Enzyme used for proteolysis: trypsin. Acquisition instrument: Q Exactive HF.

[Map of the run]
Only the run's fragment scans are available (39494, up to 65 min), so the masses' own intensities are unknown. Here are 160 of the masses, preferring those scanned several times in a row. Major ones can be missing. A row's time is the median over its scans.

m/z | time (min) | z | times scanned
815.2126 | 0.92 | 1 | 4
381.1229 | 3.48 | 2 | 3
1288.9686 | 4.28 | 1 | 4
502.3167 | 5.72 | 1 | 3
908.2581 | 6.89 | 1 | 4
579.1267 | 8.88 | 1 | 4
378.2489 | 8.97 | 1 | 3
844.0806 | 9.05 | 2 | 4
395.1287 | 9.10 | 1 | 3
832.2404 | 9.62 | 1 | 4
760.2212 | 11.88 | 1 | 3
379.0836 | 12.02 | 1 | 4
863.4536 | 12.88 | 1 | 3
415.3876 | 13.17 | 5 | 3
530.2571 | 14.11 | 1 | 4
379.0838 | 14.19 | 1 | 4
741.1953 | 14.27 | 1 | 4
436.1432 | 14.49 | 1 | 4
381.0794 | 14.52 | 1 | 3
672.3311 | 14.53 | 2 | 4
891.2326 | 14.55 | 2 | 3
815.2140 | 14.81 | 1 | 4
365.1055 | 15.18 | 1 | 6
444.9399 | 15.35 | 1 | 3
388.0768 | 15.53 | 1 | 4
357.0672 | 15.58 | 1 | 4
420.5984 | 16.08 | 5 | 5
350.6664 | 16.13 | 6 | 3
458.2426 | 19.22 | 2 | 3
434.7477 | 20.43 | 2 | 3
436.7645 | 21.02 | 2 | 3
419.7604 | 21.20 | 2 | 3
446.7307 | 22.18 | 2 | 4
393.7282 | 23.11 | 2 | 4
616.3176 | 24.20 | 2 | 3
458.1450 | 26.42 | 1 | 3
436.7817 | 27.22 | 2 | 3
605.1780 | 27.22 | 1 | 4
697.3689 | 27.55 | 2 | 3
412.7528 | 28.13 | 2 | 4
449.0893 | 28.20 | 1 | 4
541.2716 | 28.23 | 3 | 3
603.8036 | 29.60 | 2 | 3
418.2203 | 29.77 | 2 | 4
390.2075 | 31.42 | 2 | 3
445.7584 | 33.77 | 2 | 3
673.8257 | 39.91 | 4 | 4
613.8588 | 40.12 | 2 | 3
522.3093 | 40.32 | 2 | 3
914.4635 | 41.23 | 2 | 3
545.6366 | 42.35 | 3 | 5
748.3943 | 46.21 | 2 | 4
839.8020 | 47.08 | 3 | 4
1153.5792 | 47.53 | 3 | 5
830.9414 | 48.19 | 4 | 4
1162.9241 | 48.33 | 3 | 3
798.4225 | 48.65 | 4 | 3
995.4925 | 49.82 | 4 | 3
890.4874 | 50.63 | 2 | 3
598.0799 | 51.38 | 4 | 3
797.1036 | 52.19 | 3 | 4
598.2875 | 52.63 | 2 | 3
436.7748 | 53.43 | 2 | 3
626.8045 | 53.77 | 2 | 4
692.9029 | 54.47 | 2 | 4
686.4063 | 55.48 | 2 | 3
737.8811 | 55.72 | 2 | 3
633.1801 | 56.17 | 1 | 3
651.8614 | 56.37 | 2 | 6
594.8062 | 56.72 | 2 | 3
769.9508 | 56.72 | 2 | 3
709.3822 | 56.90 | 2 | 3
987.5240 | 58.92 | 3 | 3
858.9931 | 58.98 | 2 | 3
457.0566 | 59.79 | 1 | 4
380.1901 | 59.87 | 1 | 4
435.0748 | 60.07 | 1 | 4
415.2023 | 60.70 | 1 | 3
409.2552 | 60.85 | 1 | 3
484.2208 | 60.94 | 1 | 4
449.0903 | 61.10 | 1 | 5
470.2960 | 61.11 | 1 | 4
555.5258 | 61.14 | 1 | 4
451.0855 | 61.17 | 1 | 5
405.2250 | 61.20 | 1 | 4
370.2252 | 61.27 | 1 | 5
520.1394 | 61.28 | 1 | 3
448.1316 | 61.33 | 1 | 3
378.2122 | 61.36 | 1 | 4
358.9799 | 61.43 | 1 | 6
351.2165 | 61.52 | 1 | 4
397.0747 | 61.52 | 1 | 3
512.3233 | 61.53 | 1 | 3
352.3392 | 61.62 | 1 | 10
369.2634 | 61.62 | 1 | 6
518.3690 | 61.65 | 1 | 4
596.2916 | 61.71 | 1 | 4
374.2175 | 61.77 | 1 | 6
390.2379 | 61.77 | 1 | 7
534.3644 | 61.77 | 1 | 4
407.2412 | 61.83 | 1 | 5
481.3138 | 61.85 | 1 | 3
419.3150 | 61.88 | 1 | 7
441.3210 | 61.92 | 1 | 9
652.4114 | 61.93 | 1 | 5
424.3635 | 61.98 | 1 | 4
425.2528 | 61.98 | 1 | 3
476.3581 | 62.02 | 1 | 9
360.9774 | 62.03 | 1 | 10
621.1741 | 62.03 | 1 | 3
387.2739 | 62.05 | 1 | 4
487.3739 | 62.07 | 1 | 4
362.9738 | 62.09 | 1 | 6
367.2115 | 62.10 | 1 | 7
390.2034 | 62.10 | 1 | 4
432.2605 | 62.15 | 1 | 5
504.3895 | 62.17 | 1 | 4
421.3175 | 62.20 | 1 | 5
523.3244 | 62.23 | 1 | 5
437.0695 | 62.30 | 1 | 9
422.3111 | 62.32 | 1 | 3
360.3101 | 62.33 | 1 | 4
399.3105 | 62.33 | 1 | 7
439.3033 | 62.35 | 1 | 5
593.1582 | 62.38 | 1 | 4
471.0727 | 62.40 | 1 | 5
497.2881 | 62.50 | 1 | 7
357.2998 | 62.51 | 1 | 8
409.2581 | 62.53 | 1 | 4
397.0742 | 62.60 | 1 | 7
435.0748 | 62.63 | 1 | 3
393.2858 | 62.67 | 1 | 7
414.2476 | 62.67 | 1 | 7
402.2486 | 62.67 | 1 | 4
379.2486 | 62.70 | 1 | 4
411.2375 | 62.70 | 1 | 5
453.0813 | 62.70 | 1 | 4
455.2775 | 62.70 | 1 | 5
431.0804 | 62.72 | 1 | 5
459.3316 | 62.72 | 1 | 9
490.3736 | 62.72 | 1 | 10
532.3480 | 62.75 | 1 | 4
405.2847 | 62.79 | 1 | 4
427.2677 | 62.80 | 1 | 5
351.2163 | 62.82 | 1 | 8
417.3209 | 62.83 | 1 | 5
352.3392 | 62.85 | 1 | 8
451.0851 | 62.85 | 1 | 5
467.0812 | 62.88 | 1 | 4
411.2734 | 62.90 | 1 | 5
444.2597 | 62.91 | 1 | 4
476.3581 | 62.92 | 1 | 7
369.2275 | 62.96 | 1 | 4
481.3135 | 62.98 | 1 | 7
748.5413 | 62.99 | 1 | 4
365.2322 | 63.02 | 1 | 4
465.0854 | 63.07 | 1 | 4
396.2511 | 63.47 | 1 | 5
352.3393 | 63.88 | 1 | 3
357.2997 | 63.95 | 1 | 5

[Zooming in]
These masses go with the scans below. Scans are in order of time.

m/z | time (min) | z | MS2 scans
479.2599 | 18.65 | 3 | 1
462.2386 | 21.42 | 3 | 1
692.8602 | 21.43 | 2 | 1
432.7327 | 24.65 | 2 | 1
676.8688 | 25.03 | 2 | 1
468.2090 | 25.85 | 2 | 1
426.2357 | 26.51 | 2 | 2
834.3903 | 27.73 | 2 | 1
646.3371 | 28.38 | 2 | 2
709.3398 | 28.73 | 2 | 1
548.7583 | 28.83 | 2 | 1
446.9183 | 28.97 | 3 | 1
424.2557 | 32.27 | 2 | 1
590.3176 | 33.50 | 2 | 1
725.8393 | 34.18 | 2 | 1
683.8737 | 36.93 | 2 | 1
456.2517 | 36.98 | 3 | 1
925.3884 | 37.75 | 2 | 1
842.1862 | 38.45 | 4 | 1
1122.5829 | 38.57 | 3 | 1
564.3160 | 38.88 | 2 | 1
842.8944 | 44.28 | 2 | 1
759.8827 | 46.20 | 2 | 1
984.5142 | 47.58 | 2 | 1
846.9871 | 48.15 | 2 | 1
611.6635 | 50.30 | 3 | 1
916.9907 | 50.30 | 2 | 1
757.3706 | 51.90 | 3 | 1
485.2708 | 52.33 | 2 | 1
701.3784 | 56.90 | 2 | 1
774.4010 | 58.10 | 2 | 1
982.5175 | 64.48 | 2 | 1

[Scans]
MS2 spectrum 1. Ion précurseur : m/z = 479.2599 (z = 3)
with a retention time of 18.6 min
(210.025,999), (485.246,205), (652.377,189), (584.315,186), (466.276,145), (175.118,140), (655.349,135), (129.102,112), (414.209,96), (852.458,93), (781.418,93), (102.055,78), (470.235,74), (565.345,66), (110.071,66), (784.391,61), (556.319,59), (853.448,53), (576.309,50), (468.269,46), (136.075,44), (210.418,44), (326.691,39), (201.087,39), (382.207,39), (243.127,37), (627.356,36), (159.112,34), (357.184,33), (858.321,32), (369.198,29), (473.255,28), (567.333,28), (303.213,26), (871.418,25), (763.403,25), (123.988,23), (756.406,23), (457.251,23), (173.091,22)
Labelled peaks:
175.118  y1 +R
303.213  y2 +K
466.276  y3 +Y
565.345  y4 +V
652.377  y5 +S
326.691  y5^2
781.418  y6 +E
852.458  y7 +A
576.309  y10^2 +EAV
414.209  b3 +RQE
485.246  b4 +A
243.127  b4^2
584.315  b5 +V
655.349  b6 +A
784.391  b7 +E
871.418  b8 +S
763.403  y6-18
382.207  y6-18^2
457.251  a4
556.319  a5
627.356  a6
473.255  parent-18^3
173.091  internal-EA-28
201.087  internal-EA
102.055  imm. E
136.075  imm. Y
Top candidate: RQEAVAESVYKR
Conf.: firm, 99%

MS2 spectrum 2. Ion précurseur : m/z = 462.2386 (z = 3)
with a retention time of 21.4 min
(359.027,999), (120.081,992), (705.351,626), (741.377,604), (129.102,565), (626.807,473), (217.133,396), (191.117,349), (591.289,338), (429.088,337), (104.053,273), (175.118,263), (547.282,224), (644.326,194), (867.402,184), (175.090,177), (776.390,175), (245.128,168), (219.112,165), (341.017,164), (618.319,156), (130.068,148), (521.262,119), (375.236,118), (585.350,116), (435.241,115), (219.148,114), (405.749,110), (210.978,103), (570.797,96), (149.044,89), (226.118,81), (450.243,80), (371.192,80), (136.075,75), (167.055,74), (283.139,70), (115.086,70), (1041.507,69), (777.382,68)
Labelled peaks:
175.118  y1 +R
450.243  y3 +FQ
644.326  y5 +GH
741.377  y6 +P
371.192  y6^2
435.241  y7^2 +K
1041.507  y9 +GD
521.262  y9^2
570.797  y10^2 +V
245.128  b2 +PF
217.133  a2
120.081  imm. F
Top candidate: PFVGDKPGHFQR
Conf.: good, 90%

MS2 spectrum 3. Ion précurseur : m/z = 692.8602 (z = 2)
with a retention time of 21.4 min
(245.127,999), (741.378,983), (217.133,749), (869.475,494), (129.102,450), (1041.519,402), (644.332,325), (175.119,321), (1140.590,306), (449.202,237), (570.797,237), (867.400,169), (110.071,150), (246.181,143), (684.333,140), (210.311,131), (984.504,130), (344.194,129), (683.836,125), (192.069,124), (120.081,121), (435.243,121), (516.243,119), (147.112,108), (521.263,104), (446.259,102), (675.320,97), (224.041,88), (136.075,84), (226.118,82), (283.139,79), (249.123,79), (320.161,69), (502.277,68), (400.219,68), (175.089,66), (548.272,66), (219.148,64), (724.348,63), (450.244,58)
Same neutral mass as scan 2, in a different charge state and at about the same time. Shared peaks include that scan's b2, y1, y3, y6, y7^2, y9, y9^2 and y10^2.
Labelled peaks:
175.119  y1 +R
450.244  y3 +FQ
741.378  y6 +PGH
869.475  y7 +K
435.243  y7^2
984.504  y8 +D
1041.519  y9 +G
521.263  y9^2
1140.590  y10 +V
570.797  y10^2
245.127  b2 +PF
344.194  b3 +V
516.243  b5 +GD
644.332  b6 +K
724.348  y6-17
217.133  a2
400.219  internal-VGDK
110.071  imm. H
120.081  imm. F
Top candidate: PFVGDKPGHFQR
Conf.: firm, 99%

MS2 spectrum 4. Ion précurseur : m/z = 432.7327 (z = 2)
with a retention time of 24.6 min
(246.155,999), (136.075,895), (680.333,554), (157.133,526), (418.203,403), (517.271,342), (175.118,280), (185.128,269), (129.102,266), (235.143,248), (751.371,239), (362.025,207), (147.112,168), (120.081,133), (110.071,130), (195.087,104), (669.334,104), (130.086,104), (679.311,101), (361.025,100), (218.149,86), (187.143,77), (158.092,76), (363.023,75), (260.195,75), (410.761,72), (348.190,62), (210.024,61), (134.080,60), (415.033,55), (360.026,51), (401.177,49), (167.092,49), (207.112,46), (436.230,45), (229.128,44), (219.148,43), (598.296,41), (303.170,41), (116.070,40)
Labelled peaks:
175.118  y1 +R
246.155  y2 +A
418.203  y4 +GD
517.271  y5 +V
680.333  y6 +Y
751.371  y7 +A
185.128  b2 +LA
348.190  b3 +Y
158.092  y1-17
229.128  y2-17
401.177  y4-17
157.133  a2
136.075  imm. Y
Top candidate: LAYVGDAR
Conf.: firm, 99%

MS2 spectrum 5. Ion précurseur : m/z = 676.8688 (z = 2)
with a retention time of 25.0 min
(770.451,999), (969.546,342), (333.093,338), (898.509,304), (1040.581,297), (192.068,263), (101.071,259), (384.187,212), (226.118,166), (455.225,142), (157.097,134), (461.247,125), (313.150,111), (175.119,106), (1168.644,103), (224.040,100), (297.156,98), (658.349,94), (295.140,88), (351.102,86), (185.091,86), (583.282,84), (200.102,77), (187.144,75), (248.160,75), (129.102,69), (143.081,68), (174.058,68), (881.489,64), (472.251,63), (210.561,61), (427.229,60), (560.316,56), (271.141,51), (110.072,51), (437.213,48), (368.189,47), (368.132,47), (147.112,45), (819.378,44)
Labelled peaks:
175.119  y1 +R
461.247  y5
560.316  y6 +V
770.451  y8 +PL
898.509  y9 +Q
969.546  y10 +A
1040.581  y11 +A
1168.644  y12 +Q
185.091  b2 +SP
313.150  b3 +Q
384.187  b4 +A
455.225  b5 +A
583.282  b6 +Q
881.489  y9-17
295.140  b3-18
437.213  b5-18
157.097  a2
427.229  a5
143.081  internal-AA
200.102  internal-QA
226.118  internal-PQ
271.141  internal-QAA
297.156  internal-PQA
101.071  imm. Q
Top candidate: SPQAAQPLVSAGAR
Conf.: firm, 99%

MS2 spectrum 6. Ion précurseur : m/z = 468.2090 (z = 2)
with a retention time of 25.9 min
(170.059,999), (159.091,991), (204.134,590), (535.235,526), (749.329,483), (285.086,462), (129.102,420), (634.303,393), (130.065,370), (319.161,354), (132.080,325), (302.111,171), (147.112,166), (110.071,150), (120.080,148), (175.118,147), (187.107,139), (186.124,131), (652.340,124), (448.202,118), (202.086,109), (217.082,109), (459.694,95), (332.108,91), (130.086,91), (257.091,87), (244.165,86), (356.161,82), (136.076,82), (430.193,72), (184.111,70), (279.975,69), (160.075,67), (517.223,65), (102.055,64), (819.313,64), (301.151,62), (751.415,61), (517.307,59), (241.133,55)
Labelled peaks:
147.112  y1 +K
204.134  y2 +G
319.161  y3 +D
448.202  y4 +E
535.235  y5 +S
634.303  y6 +V
749.329  y7 +D
302.111  b2 +WD
129.102  y1-18
130.086  y1-17
186.124  y2-18
187.107  y2-17
301.151  y3-18
430.193  y4-18
517.223  y5-18
459.694  parent-17^2
217.082  internal-SE
332.108  internal-SED
102.055  imm. E
159.091  imm. W
Top candidate: WDVSEDGK
Conf.: firm, 99%

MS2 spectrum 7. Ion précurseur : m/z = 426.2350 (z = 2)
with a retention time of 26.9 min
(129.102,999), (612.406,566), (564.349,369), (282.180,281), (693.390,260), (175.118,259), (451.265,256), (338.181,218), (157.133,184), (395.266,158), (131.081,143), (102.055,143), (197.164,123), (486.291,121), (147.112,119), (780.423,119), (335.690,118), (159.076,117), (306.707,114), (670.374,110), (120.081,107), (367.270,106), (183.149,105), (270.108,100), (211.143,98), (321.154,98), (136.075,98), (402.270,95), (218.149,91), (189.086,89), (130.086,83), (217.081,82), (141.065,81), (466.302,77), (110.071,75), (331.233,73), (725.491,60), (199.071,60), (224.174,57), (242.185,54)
Labelled peaks:
175.118  y1 +R
338.181  y2 +Y
451.265  y3 +I
564.349  y4 +L
693.390  y5 +E
780.423  y6 +S
159.076  b2 +AS
321.154  y2-17
141.065  b2-18
270.108  b3-18
131.081  a2
102.055  imm. E
136.075  imm. Y
Top candidate: ASELIYR
Conf.: firm, 98%

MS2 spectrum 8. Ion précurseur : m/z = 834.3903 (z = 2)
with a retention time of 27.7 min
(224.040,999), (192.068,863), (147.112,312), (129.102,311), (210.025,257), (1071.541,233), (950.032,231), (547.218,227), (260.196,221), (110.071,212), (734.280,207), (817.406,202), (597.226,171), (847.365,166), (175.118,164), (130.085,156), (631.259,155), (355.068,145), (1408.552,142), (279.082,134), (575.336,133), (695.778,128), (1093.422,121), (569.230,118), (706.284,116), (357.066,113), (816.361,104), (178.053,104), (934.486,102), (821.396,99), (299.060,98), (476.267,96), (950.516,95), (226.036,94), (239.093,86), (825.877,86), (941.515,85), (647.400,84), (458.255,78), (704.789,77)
Labelled peaks:
147.112  y1 +K
260.196  y2 +I
476.267  y4 +SE
575.336  y5 +V
821.396  y7 +MD
934.486  y8 +I
1071.541  y9 +H
597.226  b5
734.280  b6 +H
847.365  b7 +I
1093.422  b9 +MD
547.218  b9^2
704.789  b12^2 +VSE
129.102  y1-18
130.085  y1-17
458.255  y4-18
631.259  b11-18^2
695.778  b12-18^2
569.230  a5
706.284  a6
825.877  parent-17^2
110.071  imm. H
Top candidate: SDEQHHIMDVSEIK
Conf.: firm, 99%

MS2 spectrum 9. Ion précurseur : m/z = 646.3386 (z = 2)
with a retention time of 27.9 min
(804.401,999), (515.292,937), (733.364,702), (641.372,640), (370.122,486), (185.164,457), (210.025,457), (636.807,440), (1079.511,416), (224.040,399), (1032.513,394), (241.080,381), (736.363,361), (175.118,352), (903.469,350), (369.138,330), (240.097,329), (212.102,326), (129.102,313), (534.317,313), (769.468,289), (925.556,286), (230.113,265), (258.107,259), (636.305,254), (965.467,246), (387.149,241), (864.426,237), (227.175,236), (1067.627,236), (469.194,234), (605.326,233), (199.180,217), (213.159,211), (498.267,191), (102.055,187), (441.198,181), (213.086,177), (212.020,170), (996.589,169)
Labelled peaks:
175.118  y1 +R
605.326  y5
736.363  y6 +M
864.426  y7 +Q
965.467  y8 +T
1079.511  y9 +N
213.159  b2 +VL
185.164  a2
102.055  imm. E
Top candidate: VLNTQMTTEVR
Conf.: firm, 99%
Looks chimeric with: QEEVASMPGVSR (2+, m/z 645.31): b2 258.107, b3 387.149, y5 515.292, y7 733.364, y8 804.401, y9 903.469, y10 1032.513

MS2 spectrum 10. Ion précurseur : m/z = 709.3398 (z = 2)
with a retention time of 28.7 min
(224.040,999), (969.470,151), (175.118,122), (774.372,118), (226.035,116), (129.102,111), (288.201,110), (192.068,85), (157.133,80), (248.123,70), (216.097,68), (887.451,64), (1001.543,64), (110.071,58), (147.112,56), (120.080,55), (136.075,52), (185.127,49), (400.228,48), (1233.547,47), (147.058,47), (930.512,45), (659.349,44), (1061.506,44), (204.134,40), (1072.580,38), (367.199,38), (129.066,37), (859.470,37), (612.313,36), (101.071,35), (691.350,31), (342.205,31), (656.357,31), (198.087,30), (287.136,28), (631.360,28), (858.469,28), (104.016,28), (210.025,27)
Labelled peaks:
175.118  y1 +R
288.201  y2 +I
659.349  y5 +QQD
774.372  y6 +D
887.451  y7 +I
1061.506  y8 +C[+71.0371]
1233.547  y10 +GD
185.127  b2 +LA
157.133  a2
101.071  imm. Q
Top candidate: LAGDC[+71.0371]IDQQDIR
Conf.: good, 90%

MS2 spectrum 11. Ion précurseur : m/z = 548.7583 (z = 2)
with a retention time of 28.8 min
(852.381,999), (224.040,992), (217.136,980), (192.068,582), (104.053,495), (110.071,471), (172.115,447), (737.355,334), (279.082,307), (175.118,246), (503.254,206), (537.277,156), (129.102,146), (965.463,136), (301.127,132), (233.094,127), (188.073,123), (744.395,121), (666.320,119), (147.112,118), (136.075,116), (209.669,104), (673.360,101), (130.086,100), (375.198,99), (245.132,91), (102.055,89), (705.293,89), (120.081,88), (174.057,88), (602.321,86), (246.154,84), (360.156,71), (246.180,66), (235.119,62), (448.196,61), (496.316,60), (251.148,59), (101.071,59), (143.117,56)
Labelled peaks:
175.118  y1 +R
246.154  y2 +A
537.277  y4 +QY
666.320  y5 +E
737.355  y6 +A
852.381  y7 +D
965.463  y8 +I
245.132  b2 +MI
360.156  b3 +D
217.136  a2
101.071  imm. Q
102.055  imm. E
104.053  imm. M
136.075  imm. Y
Top candidate: MIDAEQYAR
Conf.: firm, 99%
Looks chimeric with: YHFEQPTAAVQEAR (3+, m/z 549.60): b2 301.127, y3 375.198, b3 448.196, y4 503.254, y5 602.321, y6 673.360, b5 705.293, y7 744.395

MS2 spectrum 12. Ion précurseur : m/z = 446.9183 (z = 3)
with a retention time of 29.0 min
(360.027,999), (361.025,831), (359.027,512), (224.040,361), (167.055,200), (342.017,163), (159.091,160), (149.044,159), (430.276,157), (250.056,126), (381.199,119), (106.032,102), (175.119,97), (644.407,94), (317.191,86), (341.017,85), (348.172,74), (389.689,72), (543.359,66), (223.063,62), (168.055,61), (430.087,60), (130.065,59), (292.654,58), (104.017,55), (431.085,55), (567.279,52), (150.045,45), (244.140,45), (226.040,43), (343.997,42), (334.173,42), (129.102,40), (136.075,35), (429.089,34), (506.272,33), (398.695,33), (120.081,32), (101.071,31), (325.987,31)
Labelled peaks:
175.119  y1 +R
317.191  y3 +AA
430.276  y4 +L
543.359  y5 +L
644.407  y6 +T
244.140  b2 +SR
381.199  b3 +H
567.279  b4 +W
348.172  b5^2 +Q
398.695  b6^2 +T
389.689  b6-18^2
101.071  imm. Q
159.091  imm. W
Top candidate: SRHWQTLLAAR
Conf.: firm, 99%

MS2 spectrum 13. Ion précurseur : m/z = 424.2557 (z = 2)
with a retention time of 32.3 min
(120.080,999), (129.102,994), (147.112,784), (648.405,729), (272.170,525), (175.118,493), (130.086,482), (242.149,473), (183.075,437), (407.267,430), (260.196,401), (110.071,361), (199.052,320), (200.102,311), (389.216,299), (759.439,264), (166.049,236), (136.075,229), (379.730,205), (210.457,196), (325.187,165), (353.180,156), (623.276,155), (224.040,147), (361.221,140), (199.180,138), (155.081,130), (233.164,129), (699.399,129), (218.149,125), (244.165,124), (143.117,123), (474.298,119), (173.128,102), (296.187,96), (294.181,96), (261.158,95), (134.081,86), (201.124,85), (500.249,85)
Labelled peaks:
147.112  y1 +K
260.196  y2 +L
407.267  y3 +F
648.405  y6 +GAI
200.102  b2 +AQ
129.102  y1-18
130.086  y1-17
759.439  y7-17
183.075  b2-17
233.164  internal-IF-28
242.149  internal-GAI
261.158  internal-IF
389.216  internal-GAIF
120.080  imm. F
Top candidate: AQGAIFLK
Conf.: firm, 98%

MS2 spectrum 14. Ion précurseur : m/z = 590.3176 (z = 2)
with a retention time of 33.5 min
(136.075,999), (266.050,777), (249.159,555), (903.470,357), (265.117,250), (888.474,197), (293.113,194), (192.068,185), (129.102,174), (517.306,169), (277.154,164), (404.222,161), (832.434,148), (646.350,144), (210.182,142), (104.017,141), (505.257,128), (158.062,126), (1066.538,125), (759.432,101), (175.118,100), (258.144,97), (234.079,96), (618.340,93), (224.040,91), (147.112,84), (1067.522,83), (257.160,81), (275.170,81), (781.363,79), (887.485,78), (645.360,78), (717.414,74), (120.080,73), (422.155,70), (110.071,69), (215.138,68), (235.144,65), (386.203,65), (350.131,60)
Labelled peaks:
147.112  y1 +K
275.170  y2 +Q
505.257  y4 +TE
618.340  y5 +L
717.414  y6 +V
832.434  y7 +D
903.470  y8 +A
1066.538  y9 +Y
277.154  b2 +IY
129.102  y1-18
257.160  y2-18
258.144  y2-17
386.203  y3-18
249.159  a2
215.138  internal-LT
350.131  internal-YAD
136.075  imm. Y
Top candidate: IYADVLTEQK
Conf.: firm, 99%

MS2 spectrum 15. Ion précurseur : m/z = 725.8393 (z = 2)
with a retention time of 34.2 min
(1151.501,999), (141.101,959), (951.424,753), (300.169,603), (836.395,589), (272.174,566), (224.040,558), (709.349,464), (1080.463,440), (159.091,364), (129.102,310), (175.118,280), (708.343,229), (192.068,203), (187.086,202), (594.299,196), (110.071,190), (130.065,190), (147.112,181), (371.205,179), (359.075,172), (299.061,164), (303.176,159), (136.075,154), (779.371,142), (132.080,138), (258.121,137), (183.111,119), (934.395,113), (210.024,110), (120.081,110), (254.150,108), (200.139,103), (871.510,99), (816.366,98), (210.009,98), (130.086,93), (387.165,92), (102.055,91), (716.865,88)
Labelled peaks:
175.118  y1 +R
594.299  y6
708.343  y7 +N
779.371  y8 +A
836.395  y9 +G
951.424  y10 +N(+0.98)
1080.463  y11 +E
1151.501  y12 +A
300.169  b2 +IW
371.205  b3 +A
934.395  y10-17
272.174  a2
258.121  internal-WA
387.165  internal-WAE
102.055  imm. E
120.081  imm. F
159.091  imm. W
Top candidate: IWAEN(+0.98)GANGGASFR
Conf.: firm, 99%

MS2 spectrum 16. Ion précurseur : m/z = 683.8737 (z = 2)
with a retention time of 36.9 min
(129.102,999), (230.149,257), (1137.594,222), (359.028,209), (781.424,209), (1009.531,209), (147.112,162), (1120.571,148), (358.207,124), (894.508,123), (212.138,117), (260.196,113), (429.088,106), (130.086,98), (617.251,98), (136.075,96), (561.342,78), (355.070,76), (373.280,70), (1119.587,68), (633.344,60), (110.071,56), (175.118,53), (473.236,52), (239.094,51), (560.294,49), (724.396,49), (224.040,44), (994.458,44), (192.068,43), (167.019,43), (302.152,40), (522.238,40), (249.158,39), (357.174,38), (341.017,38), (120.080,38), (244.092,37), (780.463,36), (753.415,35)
Labelled peaks:
147.112  y1 +K
260.196  y2 +L
373.280  y3 +L
561.342  y5 +GM
781.424  y7 +GY
894.508  y8 +L
1009.531  y9 +D
1137.594  y10 +Q
633.344  y11^2 +K
230.149  b2 +TK
358.207  b3 +Q
473.236  b4 +D
994.458  b9
129.102  y1-18
130.086  y1-17
1119.587  y10-18
1120.571  y10-17
560.294  y10-18^2
212.138  b2-18
244.092  internal-QD
302.152  internal-GML
357.174  internal-QDL
136.075  imm. Y
Top candidate: TKQDLGYGMLLK
Conf.: firm, 99%

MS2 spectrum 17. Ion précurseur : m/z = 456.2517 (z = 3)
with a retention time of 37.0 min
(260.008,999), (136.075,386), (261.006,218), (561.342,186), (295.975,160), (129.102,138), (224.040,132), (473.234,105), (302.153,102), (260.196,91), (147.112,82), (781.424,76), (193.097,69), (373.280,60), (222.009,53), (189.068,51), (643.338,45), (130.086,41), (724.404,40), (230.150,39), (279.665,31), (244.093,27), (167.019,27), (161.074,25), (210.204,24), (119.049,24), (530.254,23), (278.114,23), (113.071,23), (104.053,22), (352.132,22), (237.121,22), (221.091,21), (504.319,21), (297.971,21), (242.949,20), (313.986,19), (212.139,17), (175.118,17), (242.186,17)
The same neutral mass as scan 16, in a different charge state and at about the same time. Recurring here: scan 16's b2, b4, y1, y2, y3, y5 and y7.
Labelled peaks:
147.112  y1 +K
260.196  y2 +L
373.280  y3 +L
504.319  y4 +M
561.342  y5 +G
724.404  y6 +Y
781.424  y7 +G
230.150  b2 +TK
473.234  b4 +QD
237.121  b4^2
643.338  b6 +LG
129.102  y1-18
130.086  y1-17
242.186  y2-18
212.139  b2-18
278.114  internal-GYG
302.153  internal-GML
352.132  internal-YGM
104.053  imm. M
136.075  imm. Y
Top candidate: TKQDLGYGMLLK
Conf.: firm, 99%

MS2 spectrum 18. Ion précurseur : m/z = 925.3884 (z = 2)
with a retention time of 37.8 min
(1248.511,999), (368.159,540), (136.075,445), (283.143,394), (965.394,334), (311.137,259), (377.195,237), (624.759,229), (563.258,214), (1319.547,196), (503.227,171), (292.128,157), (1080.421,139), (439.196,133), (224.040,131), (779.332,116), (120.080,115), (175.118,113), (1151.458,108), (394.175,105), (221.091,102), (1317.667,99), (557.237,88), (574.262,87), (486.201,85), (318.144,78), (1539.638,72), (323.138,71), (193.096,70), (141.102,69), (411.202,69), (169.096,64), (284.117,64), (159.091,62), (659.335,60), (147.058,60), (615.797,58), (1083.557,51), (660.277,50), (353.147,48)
Labelled peaks:
175.118  y1 +R
377.195  y3 +MA
563.258  y5 +AD
779.332  y7 +TD
965.394  y9 +GE
1080.421  y10 +D
1151.458  y11 +A
1248.511  y12 +P
624.759  y12^2
1319.547  y13 +A
660.277  y13^2
1539.638  y15 +GY
311.137  b2 +YF
368.159  b3 +G
283.143  a2
141.102  internal-AP-28
169.096  internal-AP
193.096  internal-GY-28
221.091  internal-GY
292.128  internal-GYA
439.196  internal-FGYA
120.080  imm. F
136.075  imm. Y
Top candidate: YFGYAPADGETDADMAR
Conf.: firm, 99%

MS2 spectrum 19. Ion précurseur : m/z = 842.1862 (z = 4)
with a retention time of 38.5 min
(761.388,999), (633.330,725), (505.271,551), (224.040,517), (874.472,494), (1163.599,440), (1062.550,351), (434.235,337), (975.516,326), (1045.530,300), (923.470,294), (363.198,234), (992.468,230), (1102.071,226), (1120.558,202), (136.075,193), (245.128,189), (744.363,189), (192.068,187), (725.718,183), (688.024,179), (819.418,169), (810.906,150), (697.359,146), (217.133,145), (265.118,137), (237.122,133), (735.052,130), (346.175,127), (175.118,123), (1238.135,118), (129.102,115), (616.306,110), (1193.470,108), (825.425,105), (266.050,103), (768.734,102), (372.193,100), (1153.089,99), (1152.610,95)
Labelled peaks:
175.118  y1 +R
363.198  y3 +ST
434.235  y4 +A
505.271  y5 +A
633.330  y6 +Q
761.388  y7 +Q
874.472  y8 +L
975.516  y9 +T
1062.550  y10 +S
1163.599  y11 +T
265.118  b2 +YT
992.468  b8
1120.558  b9 +K
810.906  b14^2
923.470  b17^2 +PGA
1045.530  b19^2 +PF
697.359  b19^3
1102.071  b20^2 +I
735.052  b20^3
768.734  b21^3 +T
616.306  y6-17
744.363  y7-17
372.193  y7-18^2
346.175  b3-18
237.122  a2
217.133  internal-PF-28
245.128  internal-PF
136.075  imm. Y
Top candidate: YTVLDREDKPTSSKPGAPFITSTLQQAASTR
Conf.: firm, 99%

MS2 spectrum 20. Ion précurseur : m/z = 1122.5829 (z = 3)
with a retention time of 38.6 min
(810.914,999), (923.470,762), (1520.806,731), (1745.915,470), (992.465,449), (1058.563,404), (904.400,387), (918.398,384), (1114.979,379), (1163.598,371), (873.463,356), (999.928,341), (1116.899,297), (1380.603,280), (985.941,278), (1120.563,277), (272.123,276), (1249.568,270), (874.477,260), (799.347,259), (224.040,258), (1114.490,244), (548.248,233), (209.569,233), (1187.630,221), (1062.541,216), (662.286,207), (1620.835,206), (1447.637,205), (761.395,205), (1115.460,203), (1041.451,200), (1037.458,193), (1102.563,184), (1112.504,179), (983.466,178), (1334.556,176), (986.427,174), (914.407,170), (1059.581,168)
Same neutral mass as scan 19, at another charge and at about the same time. Recurring here: scan 19's b8, b9, b14^2, b17^2, y7, y8, y10 and y11.
Labelled peaks:
761.395  y7
874.477  y8 +L
1062.541  y10 +ST
1163.598  y11 +T
1520.806  y14 +PFI
1745.915  y17 +PGA
873.463  y17^2
1187.630  y23^2
992.465  b8
1120.563  b9 +K
1620.835  b14
810.914  b14^2
923.470  b17^2 +PGA
1102.563  b9-18
1116.899  parent-17^3
Top candidate: YTVLDREDKPTSSKPGAPFITSTLQQAASTR
Conf.: good, 90%

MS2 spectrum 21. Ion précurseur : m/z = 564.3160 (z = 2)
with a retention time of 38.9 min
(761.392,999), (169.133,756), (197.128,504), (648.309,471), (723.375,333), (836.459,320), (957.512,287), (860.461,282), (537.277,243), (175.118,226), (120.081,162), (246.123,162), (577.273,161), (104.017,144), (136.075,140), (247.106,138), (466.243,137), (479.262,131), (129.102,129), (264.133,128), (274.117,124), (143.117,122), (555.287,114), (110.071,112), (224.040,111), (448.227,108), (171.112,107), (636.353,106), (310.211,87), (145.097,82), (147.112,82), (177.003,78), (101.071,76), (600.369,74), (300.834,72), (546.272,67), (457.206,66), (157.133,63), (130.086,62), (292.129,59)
Labelled peaks:
175.118  y1 +R
448.227  y3 +SW
577.273  y4 +E
648.309  y5 +A
761.392  y6 +L
860.461  y7 +V
957.512  y8 +P
479.262  y8^2
171.112  b2 +VA
143.117  a2
310.211  internal-PVL
Top candidate: VAPVLAESWR
Conf.: firm, 99%

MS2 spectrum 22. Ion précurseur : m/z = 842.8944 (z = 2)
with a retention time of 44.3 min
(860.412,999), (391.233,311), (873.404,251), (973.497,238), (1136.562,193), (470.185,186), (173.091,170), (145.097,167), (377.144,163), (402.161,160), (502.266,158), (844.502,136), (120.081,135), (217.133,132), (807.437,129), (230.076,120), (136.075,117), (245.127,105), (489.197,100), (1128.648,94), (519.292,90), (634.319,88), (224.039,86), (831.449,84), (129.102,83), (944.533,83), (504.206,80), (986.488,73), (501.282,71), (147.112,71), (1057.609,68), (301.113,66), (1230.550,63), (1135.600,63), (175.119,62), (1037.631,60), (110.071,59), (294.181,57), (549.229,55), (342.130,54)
Labelled peaks:
147.112  y1 +K
294.181  y2 +F
391.233  y3 +P
519.292  y4 +Q
634.319  y5 +D
860.412  y7 +PE
973.497  y8 +I
1136.562  y9 +Y
173.091  b2 +TA
402.161  b4 +ND
549.229  b5 +F
129.102  y1-18
501.282  y4-18
502.266  y4-17
145.097  a2
217.133  internal-PF-28
230.076  internal-ND
245.127  internal-PF
301.113  internal-AND
342.130  internal-PED
377.144  internal-NDF
470.185  internal-PEDQ
120.081  imm. F
136.075  imm. Y
Top candidate: TANDFYIPEDQPFK
Conf.: firm, 99%

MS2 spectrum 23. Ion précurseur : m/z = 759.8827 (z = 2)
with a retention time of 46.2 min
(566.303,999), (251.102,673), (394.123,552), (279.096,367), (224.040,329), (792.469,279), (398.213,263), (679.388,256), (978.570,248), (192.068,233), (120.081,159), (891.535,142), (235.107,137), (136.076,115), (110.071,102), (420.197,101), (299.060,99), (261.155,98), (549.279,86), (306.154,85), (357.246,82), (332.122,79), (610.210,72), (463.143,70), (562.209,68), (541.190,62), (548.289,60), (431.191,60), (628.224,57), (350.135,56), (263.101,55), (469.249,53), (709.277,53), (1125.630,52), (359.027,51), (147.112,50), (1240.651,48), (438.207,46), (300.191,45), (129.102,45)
Labelled peaks:
147.112  y1 +K
261.155  y2 +N
398.213  y3 +H
469.249  y4 +A
566.303  y5 +P
679.388  y6 +L
792.469  y7 +L
891.535  y8 +V
978.570  y9 +S
1125.630  y10 +F
279.096  b2 +DY
394.123  b3 +D
541.190  b4 +F
628.224  b5 +S
129.102  y1-18
549.279  y5-17
610.210  b5-18
709.277  b6-18
251.102  a2
235.107  internal-FS
263.101  internal-DF
300.191  internal-SVL
306.154  internal-PAH
332.122  internal-DFS-18
350.135  internal-DFS
420.197  internal-PAHN
110.071  imm. H
120.081  imm. F
136.076  imm. Y
Top candidate: DYDFSVLLPAHNK
Conf.: firm, 99%

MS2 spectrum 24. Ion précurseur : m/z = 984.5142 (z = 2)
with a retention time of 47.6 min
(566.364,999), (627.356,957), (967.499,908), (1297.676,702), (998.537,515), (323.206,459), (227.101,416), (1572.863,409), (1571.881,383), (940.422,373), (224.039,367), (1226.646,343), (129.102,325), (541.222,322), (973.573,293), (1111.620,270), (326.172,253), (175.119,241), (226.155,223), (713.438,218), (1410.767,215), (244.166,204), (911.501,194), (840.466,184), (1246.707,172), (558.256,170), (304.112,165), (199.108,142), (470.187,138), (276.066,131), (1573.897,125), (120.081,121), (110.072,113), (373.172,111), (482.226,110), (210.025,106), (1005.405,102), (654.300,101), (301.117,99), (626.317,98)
Labelled peaks:
175.119  y1 +R
627.356  y6
840.466  y8 +NV
911.501  y9 +A
998.537  y10 +S
1111.620  y11 +I
1226.646  y12 +D
1297.676  y13 +A
1410.767  y14 +I
373.172  b4
558.256  b6 +NA
470.187  b5-17
541.222  b6-17
654.300  b7-17
Top candidate: TGVDNAIADISANVPGAQVR
Conf.: firm, 99%

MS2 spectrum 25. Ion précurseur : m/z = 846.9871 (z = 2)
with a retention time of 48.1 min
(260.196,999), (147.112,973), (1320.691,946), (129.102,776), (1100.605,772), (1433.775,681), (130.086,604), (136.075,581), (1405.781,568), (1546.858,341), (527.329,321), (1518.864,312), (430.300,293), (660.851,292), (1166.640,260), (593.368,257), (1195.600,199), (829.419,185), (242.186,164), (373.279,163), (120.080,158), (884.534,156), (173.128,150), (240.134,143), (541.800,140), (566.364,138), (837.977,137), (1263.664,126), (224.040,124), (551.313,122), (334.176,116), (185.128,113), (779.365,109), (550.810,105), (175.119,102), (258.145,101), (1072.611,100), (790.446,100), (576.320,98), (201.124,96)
Labelled peaks:
147.112  y1 +K
260.196  y2 +L
373.279  y3 +L
430.300  y4 +G
593.368  y5 +Y
1166.640  y10
258.145  b3 +VSA
527.329  b5 +LR
884.534  b8 +PIF
1100.605  b10 +SE
550.810  b10^2
1263.664  b11 +Y
1320.691  b12 +G
660.851  b12^2
1433.775  b13 +L
1546.858  b14 +L
129.102  y1-18
130.086  y1-17
242.186  y2-18
240.134  b3-18
541.800  b10-18^2
1072.611  a10
1405.781  a13
1518.864  a14
837.977  parent-18^2
185.128  internal-AL
334.176  internal-YGL
120.080  imm. F
136.075  imm. Y
551.313  b10^2+i
Top candidate: VSALRPIFSEYGLLK
Conf.: firm, 99%

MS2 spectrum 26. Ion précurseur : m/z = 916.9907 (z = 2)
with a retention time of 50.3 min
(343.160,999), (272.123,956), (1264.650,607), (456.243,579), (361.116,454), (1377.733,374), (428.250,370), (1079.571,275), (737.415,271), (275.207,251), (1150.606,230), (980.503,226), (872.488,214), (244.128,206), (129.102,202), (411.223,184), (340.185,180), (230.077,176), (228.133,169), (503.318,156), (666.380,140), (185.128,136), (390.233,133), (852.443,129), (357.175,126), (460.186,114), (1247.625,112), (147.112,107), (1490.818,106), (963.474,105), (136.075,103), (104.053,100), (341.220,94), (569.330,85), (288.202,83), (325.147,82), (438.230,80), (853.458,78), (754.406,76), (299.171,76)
Labelled peaks:
147.112  y1 +K
275.207  y2 +K
390.233  y3 +D
503.318  y4 +L
666.380  y5 +Y
737.415  y6 +A
852.443  y7 +D
980.503  y8 +Q
1079.571  y9 +V
1150.606  y10 +A
1264.650  y11 +N
1377.733  y12 +I
1490.818  y13 +L
272.123  b3 +DGV
343.160  b4 +A
456.243  b5 +L
569.330  b6 +I
754.406  b8 +NA
129.102  y1-18
963.474  y8-17
1247.625  y11-17
325.147  b4-18
438.230  b5-18
244.128  a3
428.250  a5
185.128  internal-AL
228.133  internal-IN
299.171  internal-INA
341.220  internal-LIN
136.075  imm. Y
Top candidate: DGVALINAVQDAYLDKK
Conf.: firm, 99%

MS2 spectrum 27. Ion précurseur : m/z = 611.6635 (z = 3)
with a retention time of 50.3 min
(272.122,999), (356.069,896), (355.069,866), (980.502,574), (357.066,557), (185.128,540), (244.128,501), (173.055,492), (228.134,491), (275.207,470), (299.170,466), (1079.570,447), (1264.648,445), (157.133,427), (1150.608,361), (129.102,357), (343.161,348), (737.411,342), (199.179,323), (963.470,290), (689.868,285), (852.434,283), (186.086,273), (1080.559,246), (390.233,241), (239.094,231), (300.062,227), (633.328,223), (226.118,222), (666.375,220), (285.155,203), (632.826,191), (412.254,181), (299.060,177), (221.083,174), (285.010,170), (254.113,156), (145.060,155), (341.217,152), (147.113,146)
Same neutral mass as scan 26, in a different charge state and at about the same time. The peaks in common include that scan's y3, y5, y6, y7, y8, y9, y10 and y11.
Labelled peaks:
147.113  y1 +K
275.207  y2 +K
390.233  y3 +D
666.375  y5 +YL
737.411  y6 +A
852.434  y7 +D
980.502  y8 +Q
1079.570  y9 +V
1150.608  y10 +A
1264.648  y11 +N
632.826  y11^2
173.055  b2 +DG
272.122  b3 +V
343.161  b4 +A
129.102  y1-18
963.470  y8-17
254.113  b3-18
145.060  a2
244.128  a3
157.133  internal-AL-28
185.128  internal-AL
186.086  internal-NA
228.134  internal-IN
285.155  internal-NAV
299.170  internal-INA
341.217  internal-LIN
412.254  internal-ALIN
633.328  y11^2+i
Top candidate: DGVALINAVQDAYLDKK
Conf.: firm, 99%

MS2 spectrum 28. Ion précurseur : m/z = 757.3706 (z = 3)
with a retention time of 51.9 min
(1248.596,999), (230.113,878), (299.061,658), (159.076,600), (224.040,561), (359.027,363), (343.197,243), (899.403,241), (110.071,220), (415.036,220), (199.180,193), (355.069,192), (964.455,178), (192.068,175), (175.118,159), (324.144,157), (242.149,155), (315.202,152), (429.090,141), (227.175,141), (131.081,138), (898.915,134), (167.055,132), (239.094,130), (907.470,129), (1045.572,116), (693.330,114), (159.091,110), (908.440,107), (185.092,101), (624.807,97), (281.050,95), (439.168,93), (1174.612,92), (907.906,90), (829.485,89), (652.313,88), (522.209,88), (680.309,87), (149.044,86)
Labelled peaks:
175.118  y1 +R
907.470  y7
693.330  y11^2
907.906  y14^2 +QDW
964.455  y15^2 +I
159.076  b2 +TG
230.113  b3 +A
343.197  b4 +L
1248.596  b11
624.807  b11^2
898.915  y14-18^2
899.403  y14-17^2
131.081  a2
315.202  a4
199.180  internal-LI-28
227.175  internal-LI
242.149  internal-IQ
324.144  internal-WH
439.168  internal-DWH
110.071  imm. H
159.091  imm. W
Top candidate: TGALIQDWHPEDSAFWLQR
Conf.: good, 90%

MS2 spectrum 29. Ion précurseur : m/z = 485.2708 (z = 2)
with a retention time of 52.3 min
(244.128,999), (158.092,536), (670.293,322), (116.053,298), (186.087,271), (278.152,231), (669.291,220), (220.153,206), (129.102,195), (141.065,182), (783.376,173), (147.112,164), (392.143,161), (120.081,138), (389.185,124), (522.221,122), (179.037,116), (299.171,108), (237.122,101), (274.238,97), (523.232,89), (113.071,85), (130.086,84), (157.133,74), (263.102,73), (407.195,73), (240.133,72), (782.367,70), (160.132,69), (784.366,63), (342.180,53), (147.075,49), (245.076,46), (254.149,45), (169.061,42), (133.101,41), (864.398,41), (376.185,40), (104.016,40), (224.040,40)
Labelled peaks: none
Top candidate: no confident match

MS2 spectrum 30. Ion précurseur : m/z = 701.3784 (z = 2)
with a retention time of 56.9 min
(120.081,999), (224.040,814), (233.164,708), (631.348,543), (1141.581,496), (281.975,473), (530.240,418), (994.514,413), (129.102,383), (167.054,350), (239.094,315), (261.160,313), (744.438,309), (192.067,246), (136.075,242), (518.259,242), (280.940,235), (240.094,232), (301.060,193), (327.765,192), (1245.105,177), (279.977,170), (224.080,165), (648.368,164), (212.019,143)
Labelled peaks:
518.259  y4
631.348  y5 +L
744.438  y6 +L
994.514  y8 +SY
1141.581  y9 +F
261.160  b2 +LF
233.164  a2
120.081  imm. F
136.075  imm. Y
Top candidate: LFFSYLLQNTR
Conf.: good, 90%

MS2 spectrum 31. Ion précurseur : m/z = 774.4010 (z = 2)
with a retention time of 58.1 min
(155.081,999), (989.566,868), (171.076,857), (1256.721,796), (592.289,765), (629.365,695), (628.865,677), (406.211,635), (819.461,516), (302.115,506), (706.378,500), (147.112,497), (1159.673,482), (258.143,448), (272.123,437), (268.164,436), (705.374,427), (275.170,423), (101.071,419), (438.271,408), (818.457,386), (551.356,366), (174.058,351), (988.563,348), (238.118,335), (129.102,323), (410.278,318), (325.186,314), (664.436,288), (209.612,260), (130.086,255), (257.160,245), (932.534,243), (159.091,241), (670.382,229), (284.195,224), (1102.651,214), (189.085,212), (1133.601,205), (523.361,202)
Labelled peaks:
147.112  y1 +K
932.534  y8
1133.601  y10 +NS
174.058  b1 +(+42.01)-M
302.115  b2 +Q
129.102  y1-18
130.086  y1-17
101.071  imm. Q
Top candidate: (+42.01)-MQLNSTEISELIK
Conf.: good, 90%
Looks chimeric with: TSTPGLGLLLWMQK (2+, m/z 772.93): b2 189.085, y2 275.170, y3 406.211, y4 592.289, y5 705.374, y6 818.457, y8 988.563

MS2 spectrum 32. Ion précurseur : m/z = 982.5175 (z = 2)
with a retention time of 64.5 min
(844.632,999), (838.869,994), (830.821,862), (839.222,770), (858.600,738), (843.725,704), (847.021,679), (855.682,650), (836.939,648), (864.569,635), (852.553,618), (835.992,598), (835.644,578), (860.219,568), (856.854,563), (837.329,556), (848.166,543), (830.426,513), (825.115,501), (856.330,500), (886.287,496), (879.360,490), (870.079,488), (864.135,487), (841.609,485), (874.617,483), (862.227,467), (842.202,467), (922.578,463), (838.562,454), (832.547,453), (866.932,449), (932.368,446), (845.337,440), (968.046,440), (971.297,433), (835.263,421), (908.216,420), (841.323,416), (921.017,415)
Labelled peaks: none
Top candidate: no confident match

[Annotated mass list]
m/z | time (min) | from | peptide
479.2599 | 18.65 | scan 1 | RQEAVAESVYKR
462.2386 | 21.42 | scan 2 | PFVGDKPGHFQR
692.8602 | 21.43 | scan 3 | PFVGDKPGHFQR
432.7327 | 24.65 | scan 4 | LAYVGDAR
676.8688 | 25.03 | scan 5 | SPQAAQPLVSAGAR
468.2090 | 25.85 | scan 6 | WDVSEDGK
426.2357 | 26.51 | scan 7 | ASELIYR
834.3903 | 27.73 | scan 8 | SDEQHHIMDVSEIK
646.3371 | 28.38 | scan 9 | VLNTQMTTEVR
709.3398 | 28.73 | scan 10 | LAGDC[+71.0371]IDQQDIR
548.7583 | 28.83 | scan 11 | MIDAEQYAR
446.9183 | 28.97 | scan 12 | SRHWQTLLAAR
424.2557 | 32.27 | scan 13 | AQGAIFLK
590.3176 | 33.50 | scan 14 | IYADVLTEQK
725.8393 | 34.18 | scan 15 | IWAEN(+0.98)GANGGASFR
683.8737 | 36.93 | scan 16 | TKQDLGYGMLLK
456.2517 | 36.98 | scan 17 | TKQDLGYGMLLK
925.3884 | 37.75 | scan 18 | YFGYAPADGETDADMAR
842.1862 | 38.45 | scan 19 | YTVLDREDKPTSSKPGAPFITSTLQQAASTR
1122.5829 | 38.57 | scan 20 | YTVLDREDKPTSSKPGAPFITSTLQQAASTR
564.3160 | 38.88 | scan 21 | VAPVLAESWR
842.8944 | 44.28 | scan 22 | TANDFYIPEDQPFK
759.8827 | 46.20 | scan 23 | DYDFSVLLPAHNK
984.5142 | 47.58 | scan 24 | TGVDNAIADISANVPGAQVR
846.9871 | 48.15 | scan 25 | VSALRPIFSEYGLLK
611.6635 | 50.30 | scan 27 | DGVALINAVQDAYLDKK
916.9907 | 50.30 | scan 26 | DGVALINAVQDAYLDKK
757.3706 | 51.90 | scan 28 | TGALIQDWHPEDSAFWLQR
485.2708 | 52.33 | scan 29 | unlabelled
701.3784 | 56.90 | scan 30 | LFFSYLLQNTR
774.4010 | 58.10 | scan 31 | (+42.01)-MQLNSTEISELIK
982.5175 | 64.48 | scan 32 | unlabelled